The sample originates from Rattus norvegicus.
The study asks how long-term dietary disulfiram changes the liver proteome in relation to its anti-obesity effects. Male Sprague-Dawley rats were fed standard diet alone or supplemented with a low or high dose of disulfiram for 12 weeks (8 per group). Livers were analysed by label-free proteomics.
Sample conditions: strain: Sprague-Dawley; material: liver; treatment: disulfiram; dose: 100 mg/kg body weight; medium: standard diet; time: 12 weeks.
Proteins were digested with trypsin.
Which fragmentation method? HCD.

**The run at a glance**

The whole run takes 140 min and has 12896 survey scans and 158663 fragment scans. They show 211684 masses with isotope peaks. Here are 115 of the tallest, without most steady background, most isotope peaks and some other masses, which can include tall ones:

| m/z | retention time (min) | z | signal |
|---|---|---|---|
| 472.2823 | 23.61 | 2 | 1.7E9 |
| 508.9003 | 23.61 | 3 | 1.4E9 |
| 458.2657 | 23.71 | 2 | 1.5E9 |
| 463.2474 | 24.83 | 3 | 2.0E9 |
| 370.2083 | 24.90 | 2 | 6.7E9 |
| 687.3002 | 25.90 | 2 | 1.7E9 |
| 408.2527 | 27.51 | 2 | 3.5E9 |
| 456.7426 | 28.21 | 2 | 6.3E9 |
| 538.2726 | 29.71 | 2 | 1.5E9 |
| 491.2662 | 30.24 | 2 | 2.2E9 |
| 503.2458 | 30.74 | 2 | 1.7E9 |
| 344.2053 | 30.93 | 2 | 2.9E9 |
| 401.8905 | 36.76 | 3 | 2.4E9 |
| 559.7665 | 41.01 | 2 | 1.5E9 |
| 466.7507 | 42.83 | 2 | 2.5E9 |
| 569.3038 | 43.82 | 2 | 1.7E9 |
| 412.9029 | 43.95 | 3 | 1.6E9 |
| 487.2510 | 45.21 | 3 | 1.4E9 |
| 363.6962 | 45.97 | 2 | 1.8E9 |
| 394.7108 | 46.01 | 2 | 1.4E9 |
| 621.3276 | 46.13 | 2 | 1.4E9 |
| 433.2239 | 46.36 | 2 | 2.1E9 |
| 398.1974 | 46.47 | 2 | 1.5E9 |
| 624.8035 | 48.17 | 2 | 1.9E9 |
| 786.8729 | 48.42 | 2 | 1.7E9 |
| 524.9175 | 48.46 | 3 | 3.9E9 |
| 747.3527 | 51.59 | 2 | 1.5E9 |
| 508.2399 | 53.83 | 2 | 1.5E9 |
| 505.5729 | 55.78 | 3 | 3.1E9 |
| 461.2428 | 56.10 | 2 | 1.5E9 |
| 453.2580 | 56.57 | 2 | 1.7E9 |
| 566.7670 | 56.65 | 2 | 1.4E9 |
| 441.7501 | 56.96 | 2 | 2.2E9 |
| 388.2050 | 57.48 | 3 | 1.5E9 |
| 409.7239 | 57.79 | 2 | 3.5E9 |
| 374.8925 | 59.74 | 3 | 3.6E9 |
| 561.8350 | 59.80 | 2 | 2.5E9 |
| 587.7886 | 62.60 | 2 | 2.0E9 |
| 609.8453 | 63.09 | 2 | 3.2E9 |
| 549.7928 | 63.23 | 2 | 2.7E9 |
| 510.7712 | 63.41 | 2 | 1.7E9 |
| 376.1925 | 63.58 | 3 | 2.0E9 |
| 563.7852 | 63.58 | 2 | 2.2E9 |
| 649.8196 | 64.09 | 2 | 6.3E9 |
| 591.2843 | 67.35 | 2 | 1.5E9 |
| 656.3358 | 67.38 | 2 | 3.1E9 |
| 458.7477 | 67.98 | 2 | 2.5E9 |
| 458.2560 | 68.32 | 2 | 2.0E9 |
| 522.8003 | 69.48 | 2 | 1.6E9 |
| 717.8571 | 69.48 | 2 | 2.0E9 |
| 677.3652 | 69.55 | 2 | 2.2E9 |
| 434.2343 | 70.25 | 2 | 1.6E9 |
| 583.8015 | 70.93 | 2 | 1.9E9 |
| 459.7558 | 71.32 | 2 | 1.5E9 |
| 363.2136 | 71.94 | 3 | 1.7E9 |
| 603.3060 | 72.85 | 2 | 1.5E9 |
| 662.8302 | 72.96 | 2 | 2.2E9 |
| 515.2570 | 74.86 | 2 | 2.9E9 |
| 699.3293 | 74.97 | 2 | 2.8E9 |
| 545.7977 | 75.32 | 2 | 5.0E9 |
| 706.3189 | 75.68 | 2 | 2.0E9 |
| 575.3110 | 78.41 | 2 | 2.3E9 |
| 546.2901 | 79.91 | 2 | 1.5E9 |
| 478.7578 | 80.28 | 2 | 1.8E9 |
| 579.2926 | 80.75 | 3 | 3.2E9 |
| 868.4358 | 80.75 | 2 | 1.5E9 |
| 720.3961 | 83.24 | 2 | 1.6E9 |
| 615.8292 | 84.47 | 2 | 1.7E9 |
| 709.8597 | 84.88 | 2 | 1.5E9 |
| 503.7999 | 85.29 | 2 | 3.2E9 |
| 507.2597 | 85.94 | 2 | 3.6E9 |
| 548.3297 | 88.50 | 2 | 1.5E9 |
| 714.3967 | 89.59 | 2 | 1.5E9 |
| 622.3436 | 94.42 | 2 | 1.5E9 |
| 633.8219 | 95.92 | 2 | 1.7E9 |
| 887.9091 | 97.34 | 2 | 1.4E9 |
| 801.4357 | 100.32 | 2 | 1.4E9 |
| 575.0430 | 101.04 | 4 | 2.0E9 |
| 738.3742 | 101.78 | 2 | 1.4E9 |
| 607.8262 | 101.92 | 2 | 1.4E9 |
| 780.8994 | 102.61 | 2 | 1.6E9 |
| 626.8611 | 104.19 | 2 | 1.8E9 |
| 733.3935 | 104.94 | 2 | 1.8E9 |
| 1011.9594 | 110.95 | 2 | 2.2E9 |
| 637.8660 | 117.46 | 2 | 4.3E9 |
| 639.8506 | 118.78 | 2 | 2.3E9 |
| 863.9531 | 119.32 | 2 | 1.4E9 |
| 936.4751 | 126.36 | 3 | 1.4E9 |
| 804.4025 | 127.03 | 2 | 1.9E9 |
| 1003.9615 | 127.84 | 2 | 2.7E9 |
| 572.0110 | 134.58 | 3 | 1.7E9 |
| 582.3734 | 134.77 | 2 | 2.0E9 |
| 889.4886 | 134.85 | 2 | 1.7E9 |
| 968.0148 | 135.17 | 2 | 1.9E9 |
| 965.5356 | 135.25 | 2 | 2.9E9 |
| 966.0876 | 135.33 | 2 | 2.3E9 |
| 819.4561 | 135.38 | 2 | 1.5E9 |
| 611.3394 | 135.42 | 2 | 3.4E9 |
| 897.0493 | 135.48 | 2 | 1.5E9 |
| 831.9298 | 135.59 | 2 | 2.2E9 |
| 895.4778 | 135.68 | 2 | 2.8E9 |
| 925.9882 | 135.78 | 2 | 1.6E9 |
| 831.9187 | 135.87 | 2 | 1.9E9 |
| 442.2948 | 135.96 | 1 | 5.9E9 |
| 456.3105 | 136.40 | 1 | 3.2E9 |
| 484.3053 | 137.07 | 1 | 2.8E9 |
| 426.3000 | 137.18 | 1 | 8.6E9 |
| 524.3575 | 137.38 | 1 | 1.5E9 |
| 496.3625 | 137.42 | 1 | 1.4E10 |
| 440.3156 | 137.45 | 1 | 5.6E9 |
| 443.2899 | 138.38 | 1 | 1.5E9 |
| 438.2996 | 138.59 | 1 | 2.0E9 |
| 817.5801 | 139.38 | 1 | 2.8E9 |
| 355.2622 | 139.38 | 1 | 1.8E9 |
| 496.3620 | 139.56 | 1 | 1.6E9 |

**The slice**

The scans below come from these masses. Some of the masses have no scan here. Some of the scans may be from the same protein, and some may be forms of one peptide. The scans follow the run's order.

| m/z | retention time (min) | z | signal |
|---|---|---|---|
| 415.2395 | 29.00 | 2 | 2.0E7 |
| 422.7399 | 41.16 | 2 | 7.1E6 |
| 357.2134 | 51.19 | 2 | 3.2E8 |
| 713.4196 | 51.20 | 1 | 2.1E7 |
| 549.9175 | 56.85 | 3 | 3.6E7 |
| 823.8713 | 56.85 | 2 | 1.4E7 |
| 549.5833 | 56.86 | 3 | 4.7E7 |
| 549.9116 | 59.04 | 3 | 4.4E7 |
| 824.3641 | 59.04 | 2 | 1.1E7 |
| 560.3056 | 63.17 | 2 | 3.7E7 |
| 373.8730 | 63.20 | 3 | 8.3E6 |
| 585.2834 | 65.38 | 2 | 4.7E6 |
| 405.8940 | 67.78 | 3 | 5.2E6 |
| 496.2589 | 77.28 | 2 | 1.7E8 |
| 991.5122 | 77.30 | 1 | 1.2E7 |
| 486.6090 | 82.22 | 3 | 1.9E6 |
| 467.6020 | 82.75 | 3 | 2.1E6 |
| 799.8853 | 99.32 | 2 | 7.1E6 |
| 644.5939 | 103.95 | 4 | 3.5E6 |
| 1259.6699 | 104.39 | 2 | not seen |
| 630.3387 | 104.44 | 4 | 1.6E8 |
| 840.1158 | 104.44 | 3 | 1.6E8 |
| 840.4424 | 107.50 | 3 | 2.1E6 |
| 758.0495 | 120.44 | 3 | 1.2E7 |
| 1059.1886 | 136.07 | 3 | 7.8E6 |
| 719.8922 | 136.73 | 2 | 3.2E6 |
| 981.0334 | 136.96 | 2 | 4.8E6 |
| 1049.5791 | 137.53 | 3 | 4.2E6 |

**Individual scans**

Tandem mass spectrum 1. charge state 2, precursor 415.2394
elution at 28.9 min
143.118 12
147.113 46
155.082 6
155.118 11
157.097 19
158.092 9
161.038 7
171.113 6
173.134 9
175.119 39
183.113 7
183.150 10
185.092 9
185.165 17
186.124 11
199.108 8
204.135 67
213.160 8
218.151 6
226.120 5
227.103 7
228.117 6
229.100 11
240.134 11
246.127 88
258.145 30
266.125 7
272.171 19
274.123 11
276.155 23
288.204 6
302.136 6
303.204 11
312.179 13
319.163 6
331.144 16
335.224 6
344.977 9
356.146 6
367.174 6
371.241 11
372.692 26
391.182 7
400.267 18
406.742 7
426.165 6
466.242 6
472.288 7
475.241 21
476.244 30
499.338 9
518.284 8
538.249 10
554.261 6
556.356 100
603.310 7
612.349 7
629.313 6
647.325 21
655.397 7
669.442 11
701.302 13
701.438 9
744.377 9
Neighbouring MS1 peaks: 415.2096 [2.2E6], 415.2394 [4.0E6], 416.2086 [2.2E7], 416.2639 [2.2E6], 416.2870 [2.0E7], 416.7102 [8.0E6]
Proposed peptide: C(cam)LGVKPR, 99%
Protein: Cytochrome P450 2D10 (Cyp2d10, P12939) (or a close relative)
Interpreted peaks:
* 175.119 = y1
* 272.171 = y2
* 400.267 = y3
* 499.338 = y4
* 556.356 = y5
* 669.442 = y6
* 335.224 = y6^2
* 274.123 = b2
* 331.144 = b3
* 158.092 = y1-NH3
* 246.127 = a2

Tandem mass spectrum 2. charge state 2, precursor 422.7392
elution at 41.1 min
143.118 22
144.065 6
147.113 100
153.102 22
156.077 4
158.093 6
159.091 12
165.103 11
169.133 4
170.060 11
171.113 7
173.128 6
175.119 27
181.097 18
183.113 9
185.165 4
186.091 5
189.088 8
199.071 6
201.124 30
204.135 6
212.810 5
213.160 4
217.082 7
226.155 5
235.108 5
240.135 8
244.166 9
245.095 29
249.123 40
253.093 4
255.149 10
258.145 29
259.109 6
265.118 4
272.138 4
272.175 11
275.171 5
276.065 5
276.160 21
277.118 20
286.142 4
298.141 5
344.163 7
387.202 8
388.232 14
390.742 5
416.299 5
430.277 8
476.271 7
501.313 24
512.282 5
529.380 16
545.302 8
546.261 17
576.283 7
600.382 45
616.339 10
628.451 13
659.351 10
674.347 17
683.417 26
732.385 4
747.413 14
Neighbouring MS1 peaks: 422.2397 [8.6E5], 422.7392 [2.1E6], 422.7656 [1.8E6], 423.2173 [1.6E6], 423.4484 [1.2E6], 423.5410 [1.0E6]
Proposed peptide: PM(ox)VIVNR, 99%
Protein: Cytochrome P450 2D10 (Cyp2d10, P12939) (or a close relative)
Interpreted peaks:
* 175.119 = y1
* 388.232 = y3
* 501.313 = y4
* 600.382 = y5
* 747.413 = y6
* 245.095 = b2
* 344.163 = b3
* 158.093 = y1-NH3
* 272.138 = y2-NH3
* 683.417 = y6-CH4SO
* 181.097 = b2-CH4SO
* 390.742 = prec-CH4SO^2

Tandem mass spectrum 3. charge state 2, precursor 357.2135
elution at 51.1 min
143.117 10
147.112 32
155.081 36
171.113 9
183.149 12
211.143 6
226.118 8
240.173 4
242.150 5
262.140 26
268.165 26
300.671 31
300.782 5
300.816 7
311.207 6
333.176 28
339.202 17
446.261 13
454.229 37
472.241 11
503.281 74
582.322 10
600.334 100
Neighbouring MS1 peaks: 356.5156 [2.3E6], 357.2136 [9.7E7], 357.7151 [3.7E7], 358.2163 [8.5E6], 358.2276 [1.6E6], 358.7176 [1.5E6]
Proposed peptide: IPGLADK, 99%
Protein: Cytochrome P450 2D10 (Cyp2d10, P12939) (or a close relative)
Interpreted peaks:
* 147.112 = y1
* 262.140 = y2
* 333.176 = y3
* 446.261 = y4
* 503.281 = y5
* 600.334 = y6
* 300.671 = y6^2
* 211.143 = b2
* 268.165 = b3
* 582.322 = y6-H2O
* 183.149 = a2
* 240.173 = a3
* 143.117 = GL-CO internal
* 155.081 = PG internal
* 171.113 = GL internal
* 242.150 = GLA internal
* 339.202 = PGLA internal
* 454.229 = PGLAD internal

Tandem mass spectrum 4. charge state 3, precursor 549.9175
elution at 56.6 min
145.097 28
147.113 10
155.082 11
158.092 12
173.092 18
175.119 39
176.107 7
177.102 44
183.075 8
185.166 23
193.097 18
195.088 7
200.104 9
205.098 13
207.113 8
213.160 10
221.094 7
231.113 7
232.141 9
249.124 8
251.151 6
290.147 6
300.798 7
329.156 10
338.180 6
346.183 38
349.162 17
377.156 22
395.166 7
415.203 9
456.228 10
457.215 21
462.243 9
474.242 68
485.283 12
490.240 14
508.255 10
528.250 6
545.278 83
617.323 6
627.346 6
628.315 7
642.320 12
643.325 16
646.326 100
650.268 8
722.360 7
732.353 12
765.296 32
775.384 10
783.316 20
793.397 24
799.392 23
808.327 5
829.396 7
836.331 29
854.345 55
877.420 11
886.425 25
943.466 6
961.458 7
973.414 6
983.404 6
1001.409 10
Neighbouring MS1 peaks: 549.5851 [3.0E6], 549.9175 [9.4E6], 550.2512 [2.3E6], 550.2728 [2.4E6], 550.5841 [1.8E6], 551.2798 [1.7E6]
Proposed peptide: EAGHLC(cam)DAFTAQNGR at M+1, 99%
Protein: Cytochrome P450 2D10 (Cyp2d10, P12939)
Interpreted peaks:
* 175.119 = y1
* 232.141 = y2
* 346.183 = y3
* 474.242 = y4
* 545.278 = y5
* 646.326 = y6
* 793.397 = y7
* 490.240 = y9^2
* 395.166 = b4
* 508.255 = b5
* 783.316 = b7
* 854.345 = b8
* 1001.409 = b9
* 158.092 = y1-NH3
* 329.156 = y3-NH3
* 456.228 = y4-H2O
* 457.215 = y4-NH3
* 528.250 = y5-NH3
* 628.315 = y6-H2O
* 775.384 = y7-H2O
* 961.458 = y9-H2O
* 183.075 = b2-H2O
* 377.156 = b4-H2O
* 650.268 = b6-H2O
* 765.296 = b7-H2O
* 836.331 = b8-H2O
* 983.404 = b9-H2O
* 173.092 = a2
* 973.414 = a9
* 195.088 = GH internal
* 200.104 = AQ internal
* 231.113 = FT-H2O internal
* 249.124 = FT internal
* 251.151 = HL internal

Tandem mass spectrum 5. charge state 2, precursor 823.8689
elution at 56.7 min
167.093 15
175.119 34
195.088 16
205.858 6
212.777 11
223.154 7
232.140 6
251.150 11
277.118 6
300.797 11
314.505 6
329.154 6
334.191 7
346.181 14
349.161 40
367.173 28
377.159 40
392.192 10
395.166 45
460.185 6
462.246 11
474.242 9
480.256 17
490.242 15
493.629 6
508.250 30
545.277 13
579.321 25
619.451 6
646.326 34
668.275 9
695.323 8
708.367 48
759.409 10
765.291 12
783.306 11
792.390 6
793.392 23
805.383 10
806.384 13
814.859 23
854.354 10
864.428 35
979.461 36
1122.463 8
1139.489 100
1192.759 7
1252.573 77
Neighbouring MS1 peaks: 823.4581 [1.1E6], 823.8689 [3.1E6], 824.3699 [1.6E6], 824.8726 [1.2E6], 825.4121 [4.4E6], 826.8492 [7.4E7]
Proposed peptide: EAGHLC(cam)DAFTAQNGR, 99%
Protein: Cytochrome P450 2D10 (Cyp2d10, P12939)
Interpreted peaks:
* 175.119 = y1
* 232.140 = y2
* 346.181 = y3
* 474.242 = y4
* 545.277 = y5
* 646.326 = y6
* 793.392 = y7
* 864.428 = y8
* 979.461 = y9
* 1139.489 = y10
* 1252.573 = y11
* 695.323 = y12^2
* 395.166 = b4
* 508.250 = b5
* 668.275 = b6
* 783.306 = b7
* 854.354 = b8
* 329.154 = y3-NH3
* 1122.463 = y10-NH3
* 377.159 = b4-H2O
* 765.291 = b7-H2O
* 367.173 = a4
* 480.256 = a5
* 814.859 = prec-H2O^2
* 167.093 = GH-CO internal
* 195.088 = GH internal
* 223.154 = HL-CO internal
* 251.150 = HL internal
* 460.185 = LC(cam)DA internal

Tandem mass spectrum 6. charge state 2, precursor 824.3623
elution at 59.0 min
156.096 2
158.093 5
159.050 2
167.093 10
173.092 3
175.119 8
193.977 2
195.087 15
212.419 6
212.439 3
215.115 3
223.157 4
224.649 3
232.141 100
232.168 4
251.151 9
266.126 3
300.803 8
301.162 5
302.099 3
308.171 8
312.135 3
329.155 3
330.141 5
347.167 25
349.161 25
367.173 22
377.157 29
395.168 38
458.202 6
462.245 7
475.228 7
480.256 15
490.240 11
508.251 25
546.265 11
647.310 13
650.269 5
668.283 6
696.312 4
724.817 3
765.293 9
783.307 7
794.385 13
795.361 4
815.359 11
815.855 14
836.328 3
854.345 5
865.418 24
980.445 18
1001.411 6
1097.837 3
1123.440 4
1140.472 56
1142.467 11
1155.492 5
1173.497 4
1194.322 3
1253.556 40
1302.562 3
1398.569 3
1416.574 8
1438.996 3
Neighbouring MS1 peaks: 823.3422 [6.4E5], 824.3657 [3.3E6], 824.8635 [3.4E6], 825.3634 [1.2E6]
Against scan 5, the neutral mass is about 0.99 Da heavier. The peaks in common include that scan's b4, b5, b6, b7, b8, y1 and y2. Shifted by that mass: that scan's y3 to 347.167, y4 to 475.228, y5 to 546.265, y6 to 647.310, y7 to 794.385.
Proposed peptide: EAGHLC(cam)DAFTAQN(deam)GR, 99%
Protein: Cytochrome P450 2D10 (Cyp2d10, P12939)
Interpreted peaks:
* 175.119 = y1
* 232.141 = y2
* 347.167 = y3
* 475.228 = y4
* 546.265 = y5
* 647.310 = y6
* 794.385 = y7
* 865.418 = y8
* 980.445 = y9
* 1140.472 = y10
* 1253.556 = y11
* 395.168 = b4
* 508.251 = b5
* 668.283 = b6
* 783.307 = b7
* 854.345 = b8
* 1001.411 = b9
* 1173.497 = b11
* 1416.574 = b13
* 158.093 = y1-NH3
* 215.115 = y2-NH3
* 329.155 = y3-H2O
* 330.141 = y3-NH3
* 458.202 = y4-NH3
* 1123.440 = y10-NH3
* 377.157 = b4-H2O
* 490.240 = b5-H2O
* 650.269 = b6-H2O
* 765.293 = b7-H2O
* 836.328 = b8-H2O
* 1155.492 = b11-H2O
* 1398.569 = b13-H2O
* 173.092 = a2
* 367.173 = a4
* 480.256 = a5
* 815.359 = prec-H2O^2
* 815.855 = prec-NH3^2
* 167.093 = GH-CO internal
* 195.087 = GH internal
* 223.157 = HL-CO internal
* 251.151 = HL internal
* 266.126 = AGH internal
* 308.171 = GHL internal

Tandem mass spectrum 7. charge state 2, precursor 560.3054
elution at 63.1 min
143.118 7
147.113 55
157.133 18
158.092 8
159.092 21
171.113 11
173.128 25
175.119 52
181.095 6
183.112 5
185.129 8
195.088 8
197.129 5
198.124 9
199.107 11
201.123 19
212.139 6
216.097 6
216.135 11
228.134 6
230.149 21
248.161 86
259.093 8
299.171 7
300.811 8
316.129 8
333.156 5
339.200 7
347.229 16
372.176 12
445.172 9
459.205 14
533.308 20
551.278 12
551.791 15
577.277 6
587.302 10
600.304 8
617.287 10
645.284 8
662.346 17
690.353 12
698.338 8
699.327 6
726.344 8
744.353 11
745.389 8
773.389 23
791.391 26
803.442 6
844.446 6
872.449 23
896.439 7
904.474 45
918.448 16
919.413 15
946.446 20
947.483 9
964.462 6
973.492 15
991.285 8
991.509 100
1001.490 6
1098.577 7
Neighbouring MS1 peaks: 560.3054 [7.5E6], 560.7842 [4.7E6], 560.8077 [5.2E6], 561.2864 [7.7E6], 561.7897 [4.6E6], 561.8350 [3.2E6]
Proposed peptide: KSLEEWVTK, 99%
Protein: Cytochrome P450 2D10 (Cyp2d10, P12939) (or a close relative)
Interpreted peaks:
* 147.113 = y1
* 248.161 = y2
* 347.229 = y3
* 533.308 = y4
* 662.346 = y5
* 791.391 = y6
* 904.474 = y7
* 991.509 = y8
* 216.135 = b2
* 587.302 = b5
* 773.389 = b6
* 872.449 = b7
* 973.492 = b8
* 230.149 = y2-H2O
* 198.124 = b2-H2O
* 199.107 = b2-NH3
* 745.389 = a6
* 551.791 = prec-NH3^2
* 173.128 = SL-CO internal
* 183.112 = SL-H2O internal
* 201.123 = SL internal
* 259.093 = EE internal
* 316.129 = EW internal
* 372.176 = LEE internal
* 445.172 = EEW internal
* 459.205 = SLEE internal
* 159.092 = imm W

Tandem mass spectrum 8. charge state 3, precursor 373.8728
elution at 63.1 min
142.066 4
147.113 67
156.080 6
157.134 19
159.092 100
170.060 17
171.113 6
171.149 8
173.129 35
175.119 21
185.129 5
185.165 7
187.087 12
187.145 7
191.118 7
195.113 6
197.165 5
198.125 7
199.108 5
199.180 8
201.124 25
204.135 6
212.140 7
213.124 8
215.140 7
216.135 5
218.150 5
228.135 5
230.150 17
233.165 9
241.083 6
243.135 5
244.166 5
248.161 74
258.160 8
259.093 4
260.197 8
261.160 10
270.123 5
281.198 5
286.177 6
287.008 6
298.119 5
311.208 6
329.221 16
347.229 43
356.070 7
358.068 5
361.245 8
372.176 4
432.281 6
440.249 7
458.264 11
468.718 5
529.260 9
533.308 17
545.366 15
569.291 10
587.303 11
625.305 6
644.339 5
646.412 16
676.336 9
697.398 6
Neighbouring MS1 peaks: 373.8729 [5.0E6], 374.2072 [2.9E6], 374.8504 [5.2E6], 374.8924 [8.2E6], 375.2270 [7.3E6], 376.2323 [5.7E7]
Same neutral mass as scan 7, at another charge and at about the same time. Recurring here: scan 7's b2, b5, y1, y2, y3 and y4.
Proposed peptide: KSLEEWVTK, 99%
Protein: Cytochrome P450 2D10 (Cyp2d10, P12939) (or a close relative)
Interpreted peaks:
* 147.113 = y1
* 248.161 = y2
* 347.229 = y3
* 533.308 = y4
* 216.135 = b2
* 329.221 = b3
* 458.264 = b4
* 587.303 = b5
* 230.150 = y2-H2O
* 644.339 = y5-H2O
* 198.125 = b2-H2O
* 199.108 = b2-NH3
* 311.208 = b3-H2O
* 440.249 = b4-H2O
* 569.291 = b5-H2O
* 173.129 = SL-CO internal
* 201.124 = SL internal
* 215.140 = LE-CO internal
* 241.083 = EE-H2O internal
* 243.135 = LE internal
* 259.093 = EE internal
* 372.176 = LEE internal
* 159.092 = imm W

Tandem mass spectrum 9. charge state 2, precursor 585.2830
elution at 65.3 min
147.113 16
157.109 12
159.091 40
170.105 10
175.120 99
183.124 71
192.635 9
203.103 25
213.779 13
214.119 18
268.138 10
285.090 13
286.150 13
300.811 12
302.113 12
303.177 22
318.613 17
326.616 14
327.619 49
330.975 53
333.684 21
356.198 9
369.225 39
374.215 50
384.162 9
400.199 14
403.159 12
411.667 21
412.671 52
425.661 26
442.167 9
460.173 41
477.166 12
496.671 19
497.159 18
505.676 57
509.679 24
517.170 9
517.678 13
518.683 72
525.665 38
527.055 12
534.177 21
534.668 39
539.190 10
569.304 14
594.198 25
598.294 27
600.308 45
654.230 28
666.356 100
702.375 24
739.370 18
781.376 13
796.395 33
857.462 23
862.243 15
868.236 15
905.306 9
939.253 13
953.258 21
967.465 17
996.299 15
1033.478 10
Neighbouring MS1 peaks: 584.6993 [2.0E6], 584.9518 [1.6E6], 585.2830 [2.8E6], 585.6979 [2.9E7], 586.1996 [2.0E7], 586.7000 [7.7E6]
Proposed peptide: TTWDPAQ(deam)PPR, 98%
Protein: Cytochrome P450 2D10 (Cyp2d10, P12939) (or a close relative)
Interpreted peaks:
* 175.120 = y1
* 369.225 = y3
* 569.304 = y5
* 666.356 = y6
* 333.684 = y6^2
* 781.376 = y7
* 967.465 = y8
* 203.103 = b2
* 157.109 = y1-H2O
* 403.159 = TWD internal
* 159.091 = imm W

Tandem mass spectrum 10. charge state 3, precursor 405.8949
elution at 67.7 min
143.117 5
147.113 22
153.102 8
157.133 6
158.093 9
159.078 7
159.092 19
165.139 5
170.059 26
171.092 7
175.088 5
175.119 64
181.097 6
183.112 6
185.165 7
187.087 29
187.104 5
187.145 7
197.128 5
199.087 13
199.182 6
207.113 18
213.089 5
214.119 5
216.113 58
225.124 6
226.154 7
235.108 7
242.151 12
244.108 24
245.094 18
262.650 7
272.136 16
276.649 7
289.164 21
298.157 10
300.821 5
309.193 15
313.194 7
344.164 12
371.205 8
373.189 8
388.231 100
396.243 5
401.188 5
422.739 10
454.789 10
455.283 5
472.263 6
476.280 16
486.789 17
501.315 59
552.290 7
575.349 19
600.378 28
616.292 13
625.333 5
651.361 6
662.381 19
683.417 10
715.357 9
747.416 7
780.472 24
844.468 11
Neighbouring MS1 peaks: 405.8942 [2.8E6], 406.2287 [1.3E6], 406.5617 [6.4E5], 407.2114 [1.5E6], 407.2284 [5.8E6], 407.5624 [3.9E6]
Compared with scan 2, the neutral mass is about 371.20 Da heavier. Shared peaks include scan 2's y1, y3, y4, y5 and y6. Moved by the same mass: scan 2's b2 to 616.292 (b5 here), b3 to 715.357 (b6 here).
Proposed peptide: GWKPM(ox)VIVNR, 99%
Protein: Cytochrome P450 2D10 (Cyp2d10, P12939) (or a close relative)
Interpreted peaks:
* 175.119 = y1
* 289.164 = y2
* 388.231 = y3
* 501.315 = y4
* 600.378 = y5
* 747.416 = y6
* 844.468 = y7
* 422.739 = y7^2
* 486.789 = y8^2
* 244.108 = b2
* 616.292 = b5
* 715.357 = b6
* 158.093 = y1-NH3
* 272.136 = y2-NH3
* 371.205 = y3-NH3
* 683.417 = y6-CH4SO
* 780.472 = y7-CH4SO
* 454.789 = y8-CH4SO^2
* 552.290 = b5-CH4SO
* 651.361 = b6-CH4SO
* 216.113 = a2
* 214.119 = VN internal
* 226.154 = KP internal
* 245.094 = PM(ox) internal
* 344.164 = PM(ox)V internal
* 373.189 = KPM(ox) internal
* 159.092 = imm W

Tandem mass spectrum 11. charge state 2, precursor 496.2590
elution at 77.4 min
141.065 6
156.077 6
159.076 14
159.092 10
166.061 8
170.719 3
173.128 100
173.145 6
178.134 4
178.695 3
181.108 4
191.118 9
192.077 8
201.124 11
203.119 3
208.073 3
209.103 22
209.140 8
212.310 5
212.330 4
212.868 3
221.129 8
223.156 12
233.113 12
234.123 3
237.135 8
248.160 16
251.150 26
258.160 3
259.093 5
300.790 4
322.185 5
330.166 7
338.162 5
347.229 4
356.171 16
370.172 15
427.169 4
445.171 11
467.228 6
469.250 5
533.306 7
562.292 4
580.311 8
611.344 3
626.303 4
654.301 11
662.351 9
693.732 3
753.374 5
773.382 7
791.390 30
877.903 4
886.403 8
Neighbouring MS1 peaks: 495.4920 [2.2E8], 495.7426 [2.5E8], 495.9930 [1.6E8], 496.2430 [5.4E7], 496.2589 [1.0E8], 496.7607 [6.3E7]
Compared with scan 7, this peptide measures about 128.09 Da lighter. The peaks in common include scan 7's y2, y3, y4, y5 and y6.
Proposed peptide: SLEEWVTK, 99%
Protein: Cytochrome P450 2D10 (Cyp2d10, P12939) (or a close relative)
Interpreted peaks:
* 248.160 = y2
* 347.229 = y3
* 533.306 = y4
* 662.351 = y5
* 791.390 = y6
* 201.124 = b2
* 330.166 = b3
* 773.382 = y6-H2O
* 173.128 = a2
* 445.171 = EEW internal
* 159.092 = imm W

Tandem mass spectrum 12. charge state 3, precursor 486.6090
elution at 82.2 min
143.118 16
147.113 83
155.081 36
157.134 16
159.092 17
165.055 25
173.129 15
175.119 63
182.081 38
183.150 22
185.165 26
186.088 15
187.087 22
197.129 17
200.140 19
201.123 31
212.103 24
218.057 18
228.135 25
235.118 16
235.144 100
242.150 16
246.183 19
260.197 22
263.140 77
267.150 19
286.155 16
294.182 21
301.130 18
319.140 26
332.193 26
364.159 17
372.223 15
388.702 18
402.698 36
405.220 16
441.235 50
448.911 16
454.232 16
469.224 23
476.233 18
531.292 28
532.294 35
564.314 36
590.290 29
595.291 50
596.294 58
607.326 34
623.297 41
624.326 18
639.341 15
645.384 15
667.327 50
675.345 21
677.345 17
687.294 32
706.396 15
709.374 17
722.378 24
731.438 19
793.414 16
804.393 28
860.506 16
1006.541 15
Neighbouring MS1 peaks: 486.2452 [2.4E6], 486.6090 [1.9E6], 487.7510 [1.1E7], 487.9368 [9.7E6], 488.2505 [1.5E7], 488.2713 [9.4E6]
Proposed peptide: IPGLADK(cam)VFQGQK, 35%
Protein: Cytochrome P450 2D10 (Cyp2d10, P12939) (or a close relative), if the peptide is right
Interpreted peaks:
* 147.113 = y1
* 332.193 = y3
* 607.326 = y5
* 706.396 = y6
* 1006.541 = y8
* 590.290 = y5-NH3
* 183.150 = a2

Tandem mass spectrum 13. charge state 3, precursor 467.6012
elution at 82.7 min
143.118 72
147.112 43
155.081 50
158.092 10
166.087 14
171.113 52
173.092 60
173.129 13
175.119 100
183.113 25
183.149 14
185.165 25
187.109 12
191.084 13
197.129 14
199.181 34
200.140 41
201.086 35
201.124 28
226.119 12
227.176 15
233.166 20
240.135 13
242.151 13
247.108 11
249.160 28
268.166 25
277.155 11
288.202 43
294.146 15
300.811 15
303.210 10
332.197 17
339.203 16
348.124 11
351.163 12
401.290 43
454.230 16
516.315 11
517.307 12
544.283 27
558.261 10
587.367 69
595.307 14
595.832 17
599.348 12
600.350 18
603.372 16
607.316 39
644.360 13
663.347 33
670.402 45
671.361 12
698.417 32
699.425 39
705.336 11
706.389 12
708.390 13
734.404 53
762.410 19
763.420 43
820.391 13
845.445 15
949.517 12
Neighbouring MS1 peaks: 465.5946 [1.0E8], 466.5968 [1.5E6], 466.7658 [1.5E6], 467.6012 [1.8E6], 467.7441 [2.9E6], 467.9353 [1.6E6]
Against scan 3, the neutral mass is about 687.37 Da heavier. The peaks in common include scan 3's b3 and y1. Shifted by that mass, divided by the ion's charge: that scan's y2 to 949.517 (y8 here), y6^2 to 644.360 (y12^2 here).
Proposed peptide: IPGLADKVFQGQK, 90%
Protein: Cytochrome P450 2D10 (Cyp2d10, P12939) (or a close relative)
Interpreted peaks:
* 147.112 = y1
* 332.197 = y3
* 607.316 = y5
* 706.389 = y6
* 949.517 = y8
* 595.832 = y11^2
* 644.360 = y12^2
* 268.166 = b3
* 339.203 = b7-H2O^2
* 183.149 = a2
Probably co-isolated: AEM(ox)WLIR (2+, m/z 467.74): y1 175.119, b2 201.086, y2 288.202, b3 348.124, y3 401.290, y4 587.367, y5 734.404

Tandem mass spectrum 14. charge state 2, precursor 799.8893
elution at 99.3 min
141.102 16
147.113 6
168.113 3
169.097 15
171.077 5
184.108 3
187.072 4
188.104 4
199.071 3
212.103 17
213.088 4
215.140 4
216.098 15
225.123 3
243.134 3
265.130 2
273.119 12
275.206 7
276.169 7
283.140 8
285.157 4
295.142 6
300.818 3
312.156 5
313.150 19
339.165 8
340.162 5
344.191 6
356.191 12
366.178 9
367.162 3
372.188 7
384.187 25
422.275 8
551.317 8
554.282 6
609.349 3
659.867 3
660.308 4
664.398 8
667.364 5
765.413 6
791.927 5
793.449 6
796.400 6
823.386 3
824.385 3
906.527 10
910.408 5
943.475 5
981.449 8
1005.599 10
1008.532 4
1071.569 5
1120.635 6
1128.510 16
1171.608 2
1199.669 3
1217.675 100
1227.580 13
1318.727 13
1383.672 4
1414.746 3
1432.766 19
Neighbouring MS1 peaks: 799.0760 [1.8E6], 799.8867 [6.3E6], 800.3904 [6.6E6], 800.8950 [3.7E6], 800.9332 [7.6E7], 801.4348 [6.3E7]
Proposed peptide: SQGVVFASYGPEW(ox)R, 30% / SQGVVFASYGP(ox)EWR, 10%
Protein: Cytochrome P450 2D10 (Cyp2d10, P12939), if the peptide is right
Interpreted peaks, assuming the first:
* 660.308 = y5
* 910.408 = y7
* 981.449 = y8
* 1128.510 = y9
* 1227.580 = y10
* 1383.672 = y12
* 216.098 = b2
* 273.119 = b3
* 372.188 = b4
* 199.071 = b2-NH3
* 188.104 = a2
* 344.191 = a4

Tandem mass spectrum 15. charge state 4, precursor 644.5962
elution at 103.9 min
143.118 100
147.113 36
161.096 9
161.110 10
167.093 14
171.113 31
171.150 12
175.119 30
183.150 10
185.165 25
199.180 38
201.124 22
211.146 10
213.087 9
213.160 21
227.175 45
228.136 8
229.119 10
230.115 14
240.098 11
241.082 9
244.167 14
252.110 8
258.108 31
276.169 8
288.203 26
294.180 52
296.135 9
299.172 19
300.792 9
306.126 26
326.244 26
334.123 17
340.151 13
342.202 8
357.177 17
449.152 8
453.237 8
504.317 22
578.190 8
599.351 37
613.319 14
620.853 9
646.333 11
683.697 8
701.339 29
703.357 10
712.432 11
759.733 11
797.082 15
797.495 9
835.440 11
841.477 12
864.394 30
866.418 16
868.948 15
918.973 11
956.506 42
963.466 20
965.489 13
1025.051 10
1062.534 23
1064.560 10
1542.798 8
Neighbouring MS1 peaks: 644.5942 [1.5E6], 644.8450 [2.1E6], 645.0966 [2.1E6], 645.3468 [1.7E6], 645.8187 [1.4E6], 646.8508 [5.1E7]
Proposed peptide: AVQEVLVTH(cam)GEDTADRPPVPIFK, 30%
Protein: Cytochrome P450 2D10 (Cyp2d10, P12939) (or a close relative), if the peptide is right
Interpreted peaks:
* 147.113 = y1
* 294.180 = y2
* 504.317 = y4
* 797.495 = y7
* 620.853 = y11^2
* 918.973 = y16^2
* 1025.051 = y18^2
* 683.697 = y18^3
* 759.733 = y20^3
* 835.440 = y22^3
* 171.113 = b2
* 299.172 = b3
* 276.169 = y2-H2O
* 143.118 = a2
* 342.202 = EVL internal
* 357.177 = VQE internal

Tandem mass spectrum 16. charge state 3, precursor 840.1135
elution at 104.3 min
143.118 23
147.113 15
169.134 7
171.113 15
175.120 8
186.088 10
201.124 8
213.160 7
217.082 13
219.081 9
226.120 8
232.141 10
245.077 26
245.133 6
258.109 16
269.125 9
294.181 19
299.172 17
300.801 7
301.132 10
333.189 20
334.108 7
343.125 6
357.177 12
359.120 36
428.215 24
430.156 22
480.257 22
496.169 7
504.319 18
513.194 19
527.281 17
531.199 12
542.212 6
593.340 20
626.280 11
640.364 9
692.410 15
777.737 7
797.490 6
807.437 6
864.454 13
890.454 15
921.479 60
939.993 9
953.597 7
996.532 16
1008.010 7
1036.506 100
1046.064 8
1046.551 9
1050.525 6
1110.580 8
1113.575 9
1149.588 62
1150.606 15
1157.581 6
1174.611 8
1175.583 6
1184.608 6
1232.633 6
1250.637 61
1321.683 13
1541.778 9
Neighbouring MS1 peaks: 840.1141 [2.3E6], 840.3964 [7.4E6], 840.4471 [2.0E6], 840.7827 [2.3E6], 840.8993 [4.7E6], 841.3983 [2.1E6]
Proposed peptide: AVQEVLVTHGEDTADRPPVPIFK, 99%
Protein: Cytochrome P450 2D10 (Cyp2d10, P12939) (or a close relative)
Interpreted peaks:
* 147.113 = y1
* 294.181 = y2
* 504.319 = y4
* 797.490 = y7
* 953.597 = y8
* 1541.778 = y14
* 890.454 = y16^2
* 939.993 = y17^2
* 996.532 = y18^2
* 1046.064 = y19^2
* 1110.580 = y20^2
* 1174.611 = y21^2
* 171.113 = b2
* 299.172 = b3
* 428.215 = b4
* 527.281 = b5
* 640.364 = b6
* 1008.010 = b19^2
* 143.118 = a2
* 357.177 = VQE internal
Probably co-isolated: DENATLDGGDVLFTGR (2+, m/z 840.40): y1 175.120, y2 232.141, b2 245.077, y3 333.189, b3 359.120, b4 430.156, y4 480.257, y5 593.340, y6 692.410, y7 807.437, y8 864.454, y9 921.479, y10 1036.506, y11 1149.588, y12 1250.637, y13 1321.683

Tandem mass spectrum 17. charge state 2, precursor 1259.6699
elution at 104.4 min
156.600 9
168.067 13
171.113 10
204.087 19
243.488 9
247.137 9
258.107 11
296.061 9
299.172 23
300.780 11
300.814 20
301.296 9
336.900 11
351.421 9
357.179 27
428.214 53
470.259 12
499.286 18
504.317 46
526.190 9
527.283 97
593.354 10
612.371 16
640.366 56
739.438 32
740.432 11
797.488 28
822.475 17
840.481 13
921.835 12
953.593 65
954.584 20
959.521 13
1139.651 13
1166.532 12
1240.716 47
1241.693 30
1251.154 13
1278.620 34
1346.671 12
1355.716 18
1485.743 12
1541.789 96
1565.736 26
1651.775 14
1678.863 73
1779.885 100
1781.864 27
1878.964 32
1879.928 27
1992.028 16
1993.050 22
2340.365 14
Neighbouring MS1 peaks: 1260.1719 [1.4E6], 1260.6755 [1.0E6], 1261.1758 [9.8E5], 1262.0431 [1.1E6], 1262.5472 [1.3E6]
Same neutral mass as scan 16, in a different charge state and at about the same time. Recurring here: scan 16's b3, b4, b5, b6, y4, y7, y8 and y14.
Proposed peptide: AVQEVLVTHGEDTADRPPVPIFK, 99%
Protein: Cytochrome P450 2D10 (Cyp2d10, P12939) (or a close relative)
Interpreted peaks:
* 504.317 = y4
* 797.488 = y7
* 953.593 = y8
* 1139.651 = y10
* 1240.716 = y11
* 1355.716 = y12
* 1541.789 = y14
* 1678.863 = y15
* 1779.885 = y16
* 1878.964 = y17
* 1992.028 = y18
* 171.113 = b2
* 299.172 = b3
* 428.214 = b4
* 527.283 = b5
* 640.366 = b6
* 739.438 = b7
* 840.481 = b8
* 1278.620 = b12
* 1565.736 = b15
* 822.475 = b8-H2O
* 959.521 = b9-H2O
* 499.286 = a5
* 612.371 = a6
* 1251.154 = prec-NH3^2
* 258.107 = QE internal
* 357.179 = VQE internal
* 470.259 = QEVL internal

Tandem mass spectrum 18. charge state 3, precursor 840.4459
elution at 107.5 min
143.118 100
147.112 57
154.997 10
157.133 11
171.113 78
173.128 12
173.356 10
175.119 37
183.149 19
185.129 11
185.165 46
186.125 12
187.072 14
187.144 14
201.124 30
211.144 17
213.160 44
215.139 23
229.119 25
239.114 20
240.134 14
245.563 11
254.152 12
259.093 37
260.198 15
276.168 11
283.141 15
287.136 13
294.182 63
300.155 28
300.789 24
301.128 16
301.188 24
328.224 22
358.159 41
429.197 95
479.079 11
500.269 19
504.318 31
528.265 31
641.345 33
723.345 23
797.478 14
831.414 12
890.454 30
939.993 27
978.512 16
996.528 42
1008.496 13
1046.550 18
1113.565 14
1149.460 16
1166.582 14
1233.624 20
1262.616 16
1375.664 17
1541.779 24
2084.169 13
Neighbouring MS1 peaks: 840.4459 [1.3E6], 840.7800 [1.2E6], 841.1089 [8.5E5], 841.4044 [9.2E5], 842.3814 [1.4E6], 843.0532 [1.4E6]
Against scan 17, the neutral mass is about 0.99 Da heavier. The peaks in common include that scan's b2, y4, y7 and y14. Shifted by that mass: that scan's b3 to 300.155, b4 to 429.197, b5 to 528.265, b6 to 641.345.
Proposed peptide: AVQ(deam)EVLVTHGEDTADRPPVPIFK, 99%
Protein: Cytochrome P450 2D10 (Cyp2d10, P12939) (or a close relative)
Interpreted peaks:
* 147.112 = y1
* 294.182 = y2
* 504.318 = y4
* 797.478 = y7
* 1541.779 = y14
* 890.454 = y16^2
* 939.993 = y17^2
* 996.528 = y18^2
* 171.113 = b2
* 300.155 = b3
* 429.197 = b4
* 528.265 = b5
* 641.345 = b6
* 978.512 = b9
* 1008.496 = b19^2
* 1113.565 = b21^2
* 276.168 = y2-H2O
* 831.414 = y15-NH3^2
* 1166.582 = y21-NH3^2
* 143.118 = a2
* 500.269 = a5
* 173.128 = VT-CO internal
* 183.149 = PI-CO internal
* 185.165 = VL-CO internal
* 187.072 = GE internal
* 201.124 = VT internal
* 211.144 = PI internal
* 213.160 = VL internal
* 229.119 = VQ(deam) internal
* 239.114 = TH internal
* 259.093 = Q(deam)E internal
* 358.159 = VQ(deam)E internal

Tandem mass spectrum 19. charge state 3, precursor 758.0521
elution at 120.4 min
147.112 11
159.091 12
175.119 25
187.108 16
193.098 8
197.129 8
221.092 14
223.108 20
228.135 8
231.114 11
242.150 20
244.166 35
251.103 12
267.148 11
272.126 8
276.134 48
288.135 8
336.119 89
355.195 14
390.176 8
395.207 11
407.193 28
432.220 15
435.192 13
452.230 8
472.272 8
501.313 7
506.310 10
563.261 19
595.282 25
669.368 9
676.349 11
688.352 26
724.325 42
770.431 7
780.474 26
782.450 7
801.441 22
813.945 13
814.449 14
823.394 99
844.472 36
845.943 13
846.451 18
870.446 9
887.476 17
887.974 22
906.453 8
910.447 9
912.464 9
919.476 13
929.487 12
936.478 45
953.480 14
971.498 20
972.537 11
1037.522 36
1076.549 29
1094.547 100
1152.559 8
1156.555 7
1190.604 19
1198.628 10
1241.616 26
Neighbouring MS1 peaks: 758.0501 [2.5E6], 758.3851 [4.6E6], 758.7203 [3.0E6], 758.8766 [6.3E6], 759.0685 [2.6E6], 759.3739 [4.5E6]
Compared with scan 10, this peptide measures about 1056.47 Da heavier. The peaks in common include that scan's y1, y4 and y7.
Proposed peptide: YGDVFSLQM(ox)GWKPM(ox)VIVNR, 90%
Protein: Cytochrome P450 2D10 (Cyp2d10, P12939)
Interpreted peaks:
* 175.119 = y1
* 501.313 = y4
* 844.472 = y7
* 845.943 = y14^2
* 919.476 = y15^2
* 221.092 = b2
* 336.119 = b3
* 435.192 = b4
* 780.474 = y7-CH4SO
* 813.945 = y14-CH4SO^2
* 887.476 = y15-CH4SO^2
* 193.098 = a2
* 407.193 = a4
* 159.091 = imm W
* 814.449 = y14-CH4SO^2 M+1
* 846.451 = y14^2 M+1
* 887.974 = y15-CH4SO^2 M+1

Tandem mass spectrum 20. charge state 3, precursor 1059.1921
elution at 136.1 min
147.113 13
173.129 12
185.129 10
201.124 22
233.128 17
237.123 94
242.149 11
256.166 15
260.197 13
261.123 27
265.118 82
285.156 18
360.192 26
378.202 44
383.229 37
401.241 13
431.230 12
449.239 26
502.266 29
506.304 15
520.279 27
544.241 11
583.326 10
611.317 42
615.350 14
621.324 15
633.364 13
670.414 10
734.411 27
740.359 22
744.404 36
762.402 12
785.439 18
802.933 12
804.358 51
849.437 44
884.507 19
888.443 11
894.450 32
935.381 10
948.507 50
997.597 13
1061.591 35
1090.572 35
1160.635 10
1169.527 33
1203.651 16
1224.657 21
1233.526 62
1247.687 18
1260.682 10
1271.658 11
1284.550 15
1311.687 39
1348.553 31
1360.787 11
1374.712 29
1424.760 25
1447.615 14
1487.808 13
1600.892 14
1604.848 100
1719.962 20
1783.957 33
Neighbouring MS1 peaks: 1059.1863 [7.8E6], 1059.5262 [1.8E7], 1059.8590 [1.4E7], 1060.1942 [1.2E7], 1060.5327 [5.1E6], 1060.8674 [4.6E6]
Proposed peptide: YPPGPVPWPVLGNLLQVDPSNMPYSM(ox)YK, 99%
Protein: Cytochrome P450 2D10 (Cyp2d10, P12939)
Interpreted peaks:
* 147.113 = y1
* 544.241 = y4
* 804.358 = y6
* 1233.526 = y10
* 1348.553 = y11
* 1447.615 = y12
* 261.123 = b2
* 611.317 = b6
* 894.450 = b8
* 1090.572 = b10
* 1203.651 = b11
* 1260.682 = b12
* 1374.712 = b13
* 1487.808 = b14
* 1600.892 = b15
* 740.359 = y6-CH4SO
* 1169.527 = y10-CH4SO
* 1284.550 = y11-CH4SO
* 233.128 = a2
* 583.326 = a6
* 285.156 = LGN internal
Probably co-isolated: TYLAALETLDNGKPYVISYLVDLDM(ox)VLK (3+, m/z 1058.56): y2 260.197, b2 265.118, b3 378.202, b4 449.239, y4 506.304, b5 520.279, y5 621.324, b6 633.364, y6 734.411, b7 762.402, y7 849.437, y8 948.507, y9 1061.591, y10 1224.657, y11 1311.687, y12 1424.760, y15 1783.957

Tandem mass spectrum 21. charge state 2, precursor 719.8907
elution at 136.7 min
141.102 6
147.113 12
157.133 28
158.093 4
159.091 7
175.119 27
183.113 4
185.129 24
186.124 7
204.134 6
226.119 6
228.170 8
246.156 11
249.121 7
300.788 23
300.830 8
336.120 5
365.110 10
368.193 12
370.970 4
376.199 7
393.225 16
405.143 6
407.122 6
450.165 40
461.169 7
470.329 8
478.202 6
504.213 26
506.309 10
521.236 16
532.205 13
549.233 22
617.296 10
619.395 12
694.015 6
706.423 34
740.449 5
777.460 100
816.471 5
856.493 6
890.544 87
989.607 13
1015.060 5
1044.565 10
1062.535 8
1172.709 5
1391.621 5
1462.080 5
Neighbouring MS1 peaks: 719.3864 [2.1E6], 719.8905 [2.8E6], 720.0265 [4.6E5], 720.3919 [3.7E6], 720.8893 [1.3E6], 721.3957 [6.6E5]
Proposed peptide: ALC(triox)NVIASLIFAR, 90%
Protein: Cytochrome P450 2D10 (Cyp2d10, P12939) (or a close relative)
Interpreted peaks:
* 175.119 = y1
* 246.156 = y2
* 393.225 = y3
* 506.309 = y4
* 619.395 = y5
* 706.423 = y6
* 777.460 = y7
* 890.544 = y8
* 989.607 = y9
* 185.129 = b2
* 336.120 = b3
* 450.165 = b4
* 549.233 = b5
* 158.093 = y1-NH3
* 376.199 = y3-NH3
* 532.205 = b5-NH3
* 157.133 = a2
* 521.236 = a5
* 365.110 = C(triox)NV internal

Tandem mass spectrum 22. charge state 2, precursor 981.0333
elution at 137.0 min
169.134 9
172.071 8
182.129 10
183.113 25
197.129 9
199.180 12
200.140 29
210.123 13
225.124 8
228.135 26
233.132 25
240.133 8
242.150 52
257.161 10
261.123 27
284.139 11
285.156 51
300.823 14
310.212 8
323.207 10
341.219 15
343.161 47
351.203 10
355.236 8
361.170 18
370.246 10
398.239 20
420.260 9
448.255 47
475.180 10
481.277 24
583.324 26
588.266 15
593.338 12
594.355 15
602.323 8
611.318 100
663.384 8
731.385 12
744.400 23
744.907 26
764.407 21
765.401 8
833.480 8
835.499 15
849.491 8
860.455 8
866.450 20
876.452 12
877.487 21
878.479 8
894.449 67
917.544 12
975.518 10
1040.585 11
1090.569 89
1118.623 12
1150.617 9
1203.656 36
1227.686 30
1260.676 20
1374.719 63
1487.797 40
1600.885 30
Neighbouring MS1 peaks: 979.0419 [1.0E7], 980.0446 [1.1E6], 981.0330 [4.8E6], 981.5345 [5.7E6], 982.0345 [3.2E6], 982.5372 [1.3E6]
Compared with scan 20, the neutral mass is about 1214.50 Da lighter. Shared peaks include that scan's b6, b8, b10, b11, b12, b13, b14 and b15.
Proposed peptide: YPPGPVPWPVLGNLLQVD, 90% / PYPGPVPWPVLGNLLQVD, 5%
Protein: Cytochrome P450 2D10 (Cyp2d10, P12939) (or a close relative)
Interpreted peaks, assuming the first:
* 361.170 = y3
* 261.123 = b2
* 611.318 = b6
* 894.449 = b8
* 1090.569 = b10
* 1203.656 = b11
* 1260.676 = b12
* 1374.719 = b13
* 1487.797 = b14
* 1600.885 = b15
* 343.161 = y3-H2O
* 583.324 = a6
* 866.450 = a8
* 169.134 = PV-CO internal
* 172.071 = GN internal
* 197.129 = PV internal
* 200.140 = NL-CO internal
* 228.135 = NL internal
* 242.150 = LQ internal
* 284.139 = PW internal
* 285.156 = LGN internal
* 310.212 = PVL internal
* 341.219 = NLL internal
* 351.203 = PGPV internal
* 355.236 = LLQ internal
* 398.239 = LGNL internal
* 448.255 = PPGPV internal
* 481.277 = PVLGN internal

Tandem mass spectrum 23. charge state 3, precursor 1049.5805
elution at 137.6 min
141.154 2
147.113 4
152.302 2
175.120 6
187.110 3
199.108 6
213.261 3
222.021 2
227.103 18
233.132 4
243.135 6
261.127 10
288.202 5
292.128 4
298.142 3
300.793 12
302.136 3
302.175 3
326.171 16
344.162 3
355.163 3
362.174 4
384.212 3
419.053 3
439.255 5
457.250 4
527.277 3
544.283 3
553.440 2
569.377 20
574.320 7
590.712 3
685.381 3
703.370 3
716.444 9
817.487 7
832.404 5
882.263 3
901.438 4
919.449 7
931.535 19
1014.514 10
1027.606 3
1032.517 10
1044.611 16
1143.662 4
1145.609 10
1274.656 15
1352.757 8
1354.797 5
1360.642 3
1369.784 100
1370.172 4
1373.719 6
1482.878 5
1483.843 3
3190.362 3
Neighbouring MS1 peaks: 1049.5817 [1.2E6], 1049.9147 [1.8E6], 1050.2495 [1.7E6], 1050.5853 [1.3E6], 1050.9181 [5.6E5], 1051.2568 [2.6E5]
Proposed peptide: M(ox)LTLVEESLIEVSGFIPEVLNTFPALLR, 90%
Protein: Cytochrome P450 2D10 (Cyp2d10, P12939)
Interpreted peaks:
* 175.120 = y1
* 288.202 = y2
* 569.377 = y5
* 716.444 = y6
* 817.487 = y7
* 931.535 = y8
* 1044.611 = y9
* 1369.784 = y12
* 1482.878 = y13
* 261.127 = b2
* 362.174 = b3
* 574.320 = b5
* 703.370 = b6
* 832.404 = b7
* 919.449 = b8
* 1032.517 = b9
* 1145.609 = b10
* 1274.656 = b11
* 1373.719 = b12
* 1027.606 = y9-NH3
* 1352.757 = y12-NH3
* 344.162 = b3-H2O
* 457.250 = b4-H2O
* 901.438 = b8-H2O
* 1014.514 = b9-H2O
* 233.132 = a2
* 199.108 = PE-CO internal
* 227.103 = PE internal
* 243.135 = IE internal
* 292.128 = SGF internal
* 326.171 = PEV internal
* 439.255 = IPEV internal

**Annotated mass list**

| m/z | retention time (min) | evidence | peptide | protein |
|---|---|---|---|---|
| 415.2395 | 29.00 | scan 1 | C(cam)LGVKPR | Cyp2d10 (or a close relative) |
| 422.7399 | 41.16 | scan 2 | PM(ox)VIVNR | Cyp2d10 (or a close relative) |
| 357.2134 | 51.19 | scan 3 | IPGLADK | Cyp2d10 (or a close relative) |
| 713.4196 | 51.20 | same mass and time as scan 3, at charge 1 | IPGLADK | Cyp2d10 (or a close relative) |
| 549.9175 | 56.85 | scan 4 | EAGHLC(cam)DAFTAQNGR at M+1 | Cyp2d10 |
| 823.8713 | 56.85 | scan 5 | EAGHLC(cam)DAFTAQNGR | Cyp2d10 |
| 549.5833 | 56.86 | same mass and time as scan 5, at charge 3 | EAGHLC(cam)DAFTAQNGR | Cyp2d10 |
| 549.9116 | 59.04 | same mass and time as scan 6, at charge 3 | EAGHLC(cam)DAFTAQN(deam)GR | Cyp2d10 |
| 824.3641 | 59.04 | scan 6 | EAGHLC(cam)DAFTAQN(deam)GR | Cyp2d10 |
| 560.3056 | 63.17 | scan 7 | KSLEEWVTK | Cyp2d10 (or a close relative) |
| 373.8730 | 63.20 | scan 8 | KSLEEWVTK | Cyp2d10 (or a close relative) |
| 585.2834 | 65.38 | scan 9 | TTWDPAQ(deam)PPR | Cyp2d10 (or a close relative) |
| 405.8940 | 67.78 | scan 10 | GWKPM(ox)VIVNR | Cyp2d10 (or a close relative) |
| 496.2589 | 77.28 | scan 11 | SLEEWVTK | Cyp2d10 (or a close relative) |
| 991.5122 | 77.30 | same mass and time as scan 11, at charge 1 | SLEEWVTK | Cyp2d10 (or a close relative) |
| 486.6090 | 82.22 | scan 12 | IPGLADK(cam)VFQGQK (only a guess) | Cyp2d10 (or a close relative), if the peptide is right |
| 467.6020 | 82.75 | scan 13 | IPGLADKVFQGQK | Cyp2d10 (or a close relative) |
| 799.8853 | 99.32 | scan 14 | SQGVVFASYGPEW(ox)R (only a guess) | Cyp2d10, if the peptide is right |
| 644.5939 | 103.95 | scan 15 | AVQEVLVTH(cam)GEDTADRPPVPIFK (only a guess) | Cyp2d10 (or a close relative), if the peptide is right |
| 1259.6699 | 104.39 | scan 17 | AVQEVLVTHGEDTADRPPVPIFK | Cyp2d10 (or a close relative) |
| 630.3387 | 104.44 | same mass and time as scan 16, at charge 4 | AVQEVLVTHGEDTADRPPVPIFK | Cyp2d10 (or a close relative) |
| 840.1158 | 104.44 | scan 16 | AVQEVLVTHGEDTADRPPVPIFK | Cyp2d10 (or a close relative) |
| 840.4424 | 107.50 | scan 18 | AVQ(deam)EVLVTHGEDTADRPPVPIFK | Cyp2d10 (or a close relative) |
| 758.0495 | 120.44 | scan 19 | YGDVFSLQM(ox)GWKPM(ox)VIVNR | Cyp2d10 |
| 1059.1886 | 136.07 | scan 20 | YPPGPVPWPVLGNLLQVDPSNMPYSM(ox)YK | Cyp2d10 |
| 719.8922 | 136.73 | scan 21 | ALC(triox)NVIASLIFAR | Cyp2d10 (or a close relative) |
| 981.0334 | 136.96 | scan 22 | YPPGPVPWPVLGNLLQVD | Cyp2d10 (or a close relative) |
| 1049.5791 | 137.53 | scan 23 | M(ox)LTLVEESLIEVSGFIPEVLNTFPALLR | Cyp2d10 |

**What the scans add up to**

- Scans 1, 2, 3, 4, 5, 6, 7, 8, 9, 10, 11, 13, 16, 17, 18, 19, 20, 21, 22 and 23: 15 peptides of Cytochrome P450 2D10 (Cyp2d10, P12939). These scans cover residues 36-63, 68-86, 89-118, 150-173, 184-196, 208-248 and 263-272 of its 504 residues. 11 of the peptides could also come from a close relative. Scans 12, 14 and 15 may belong here too.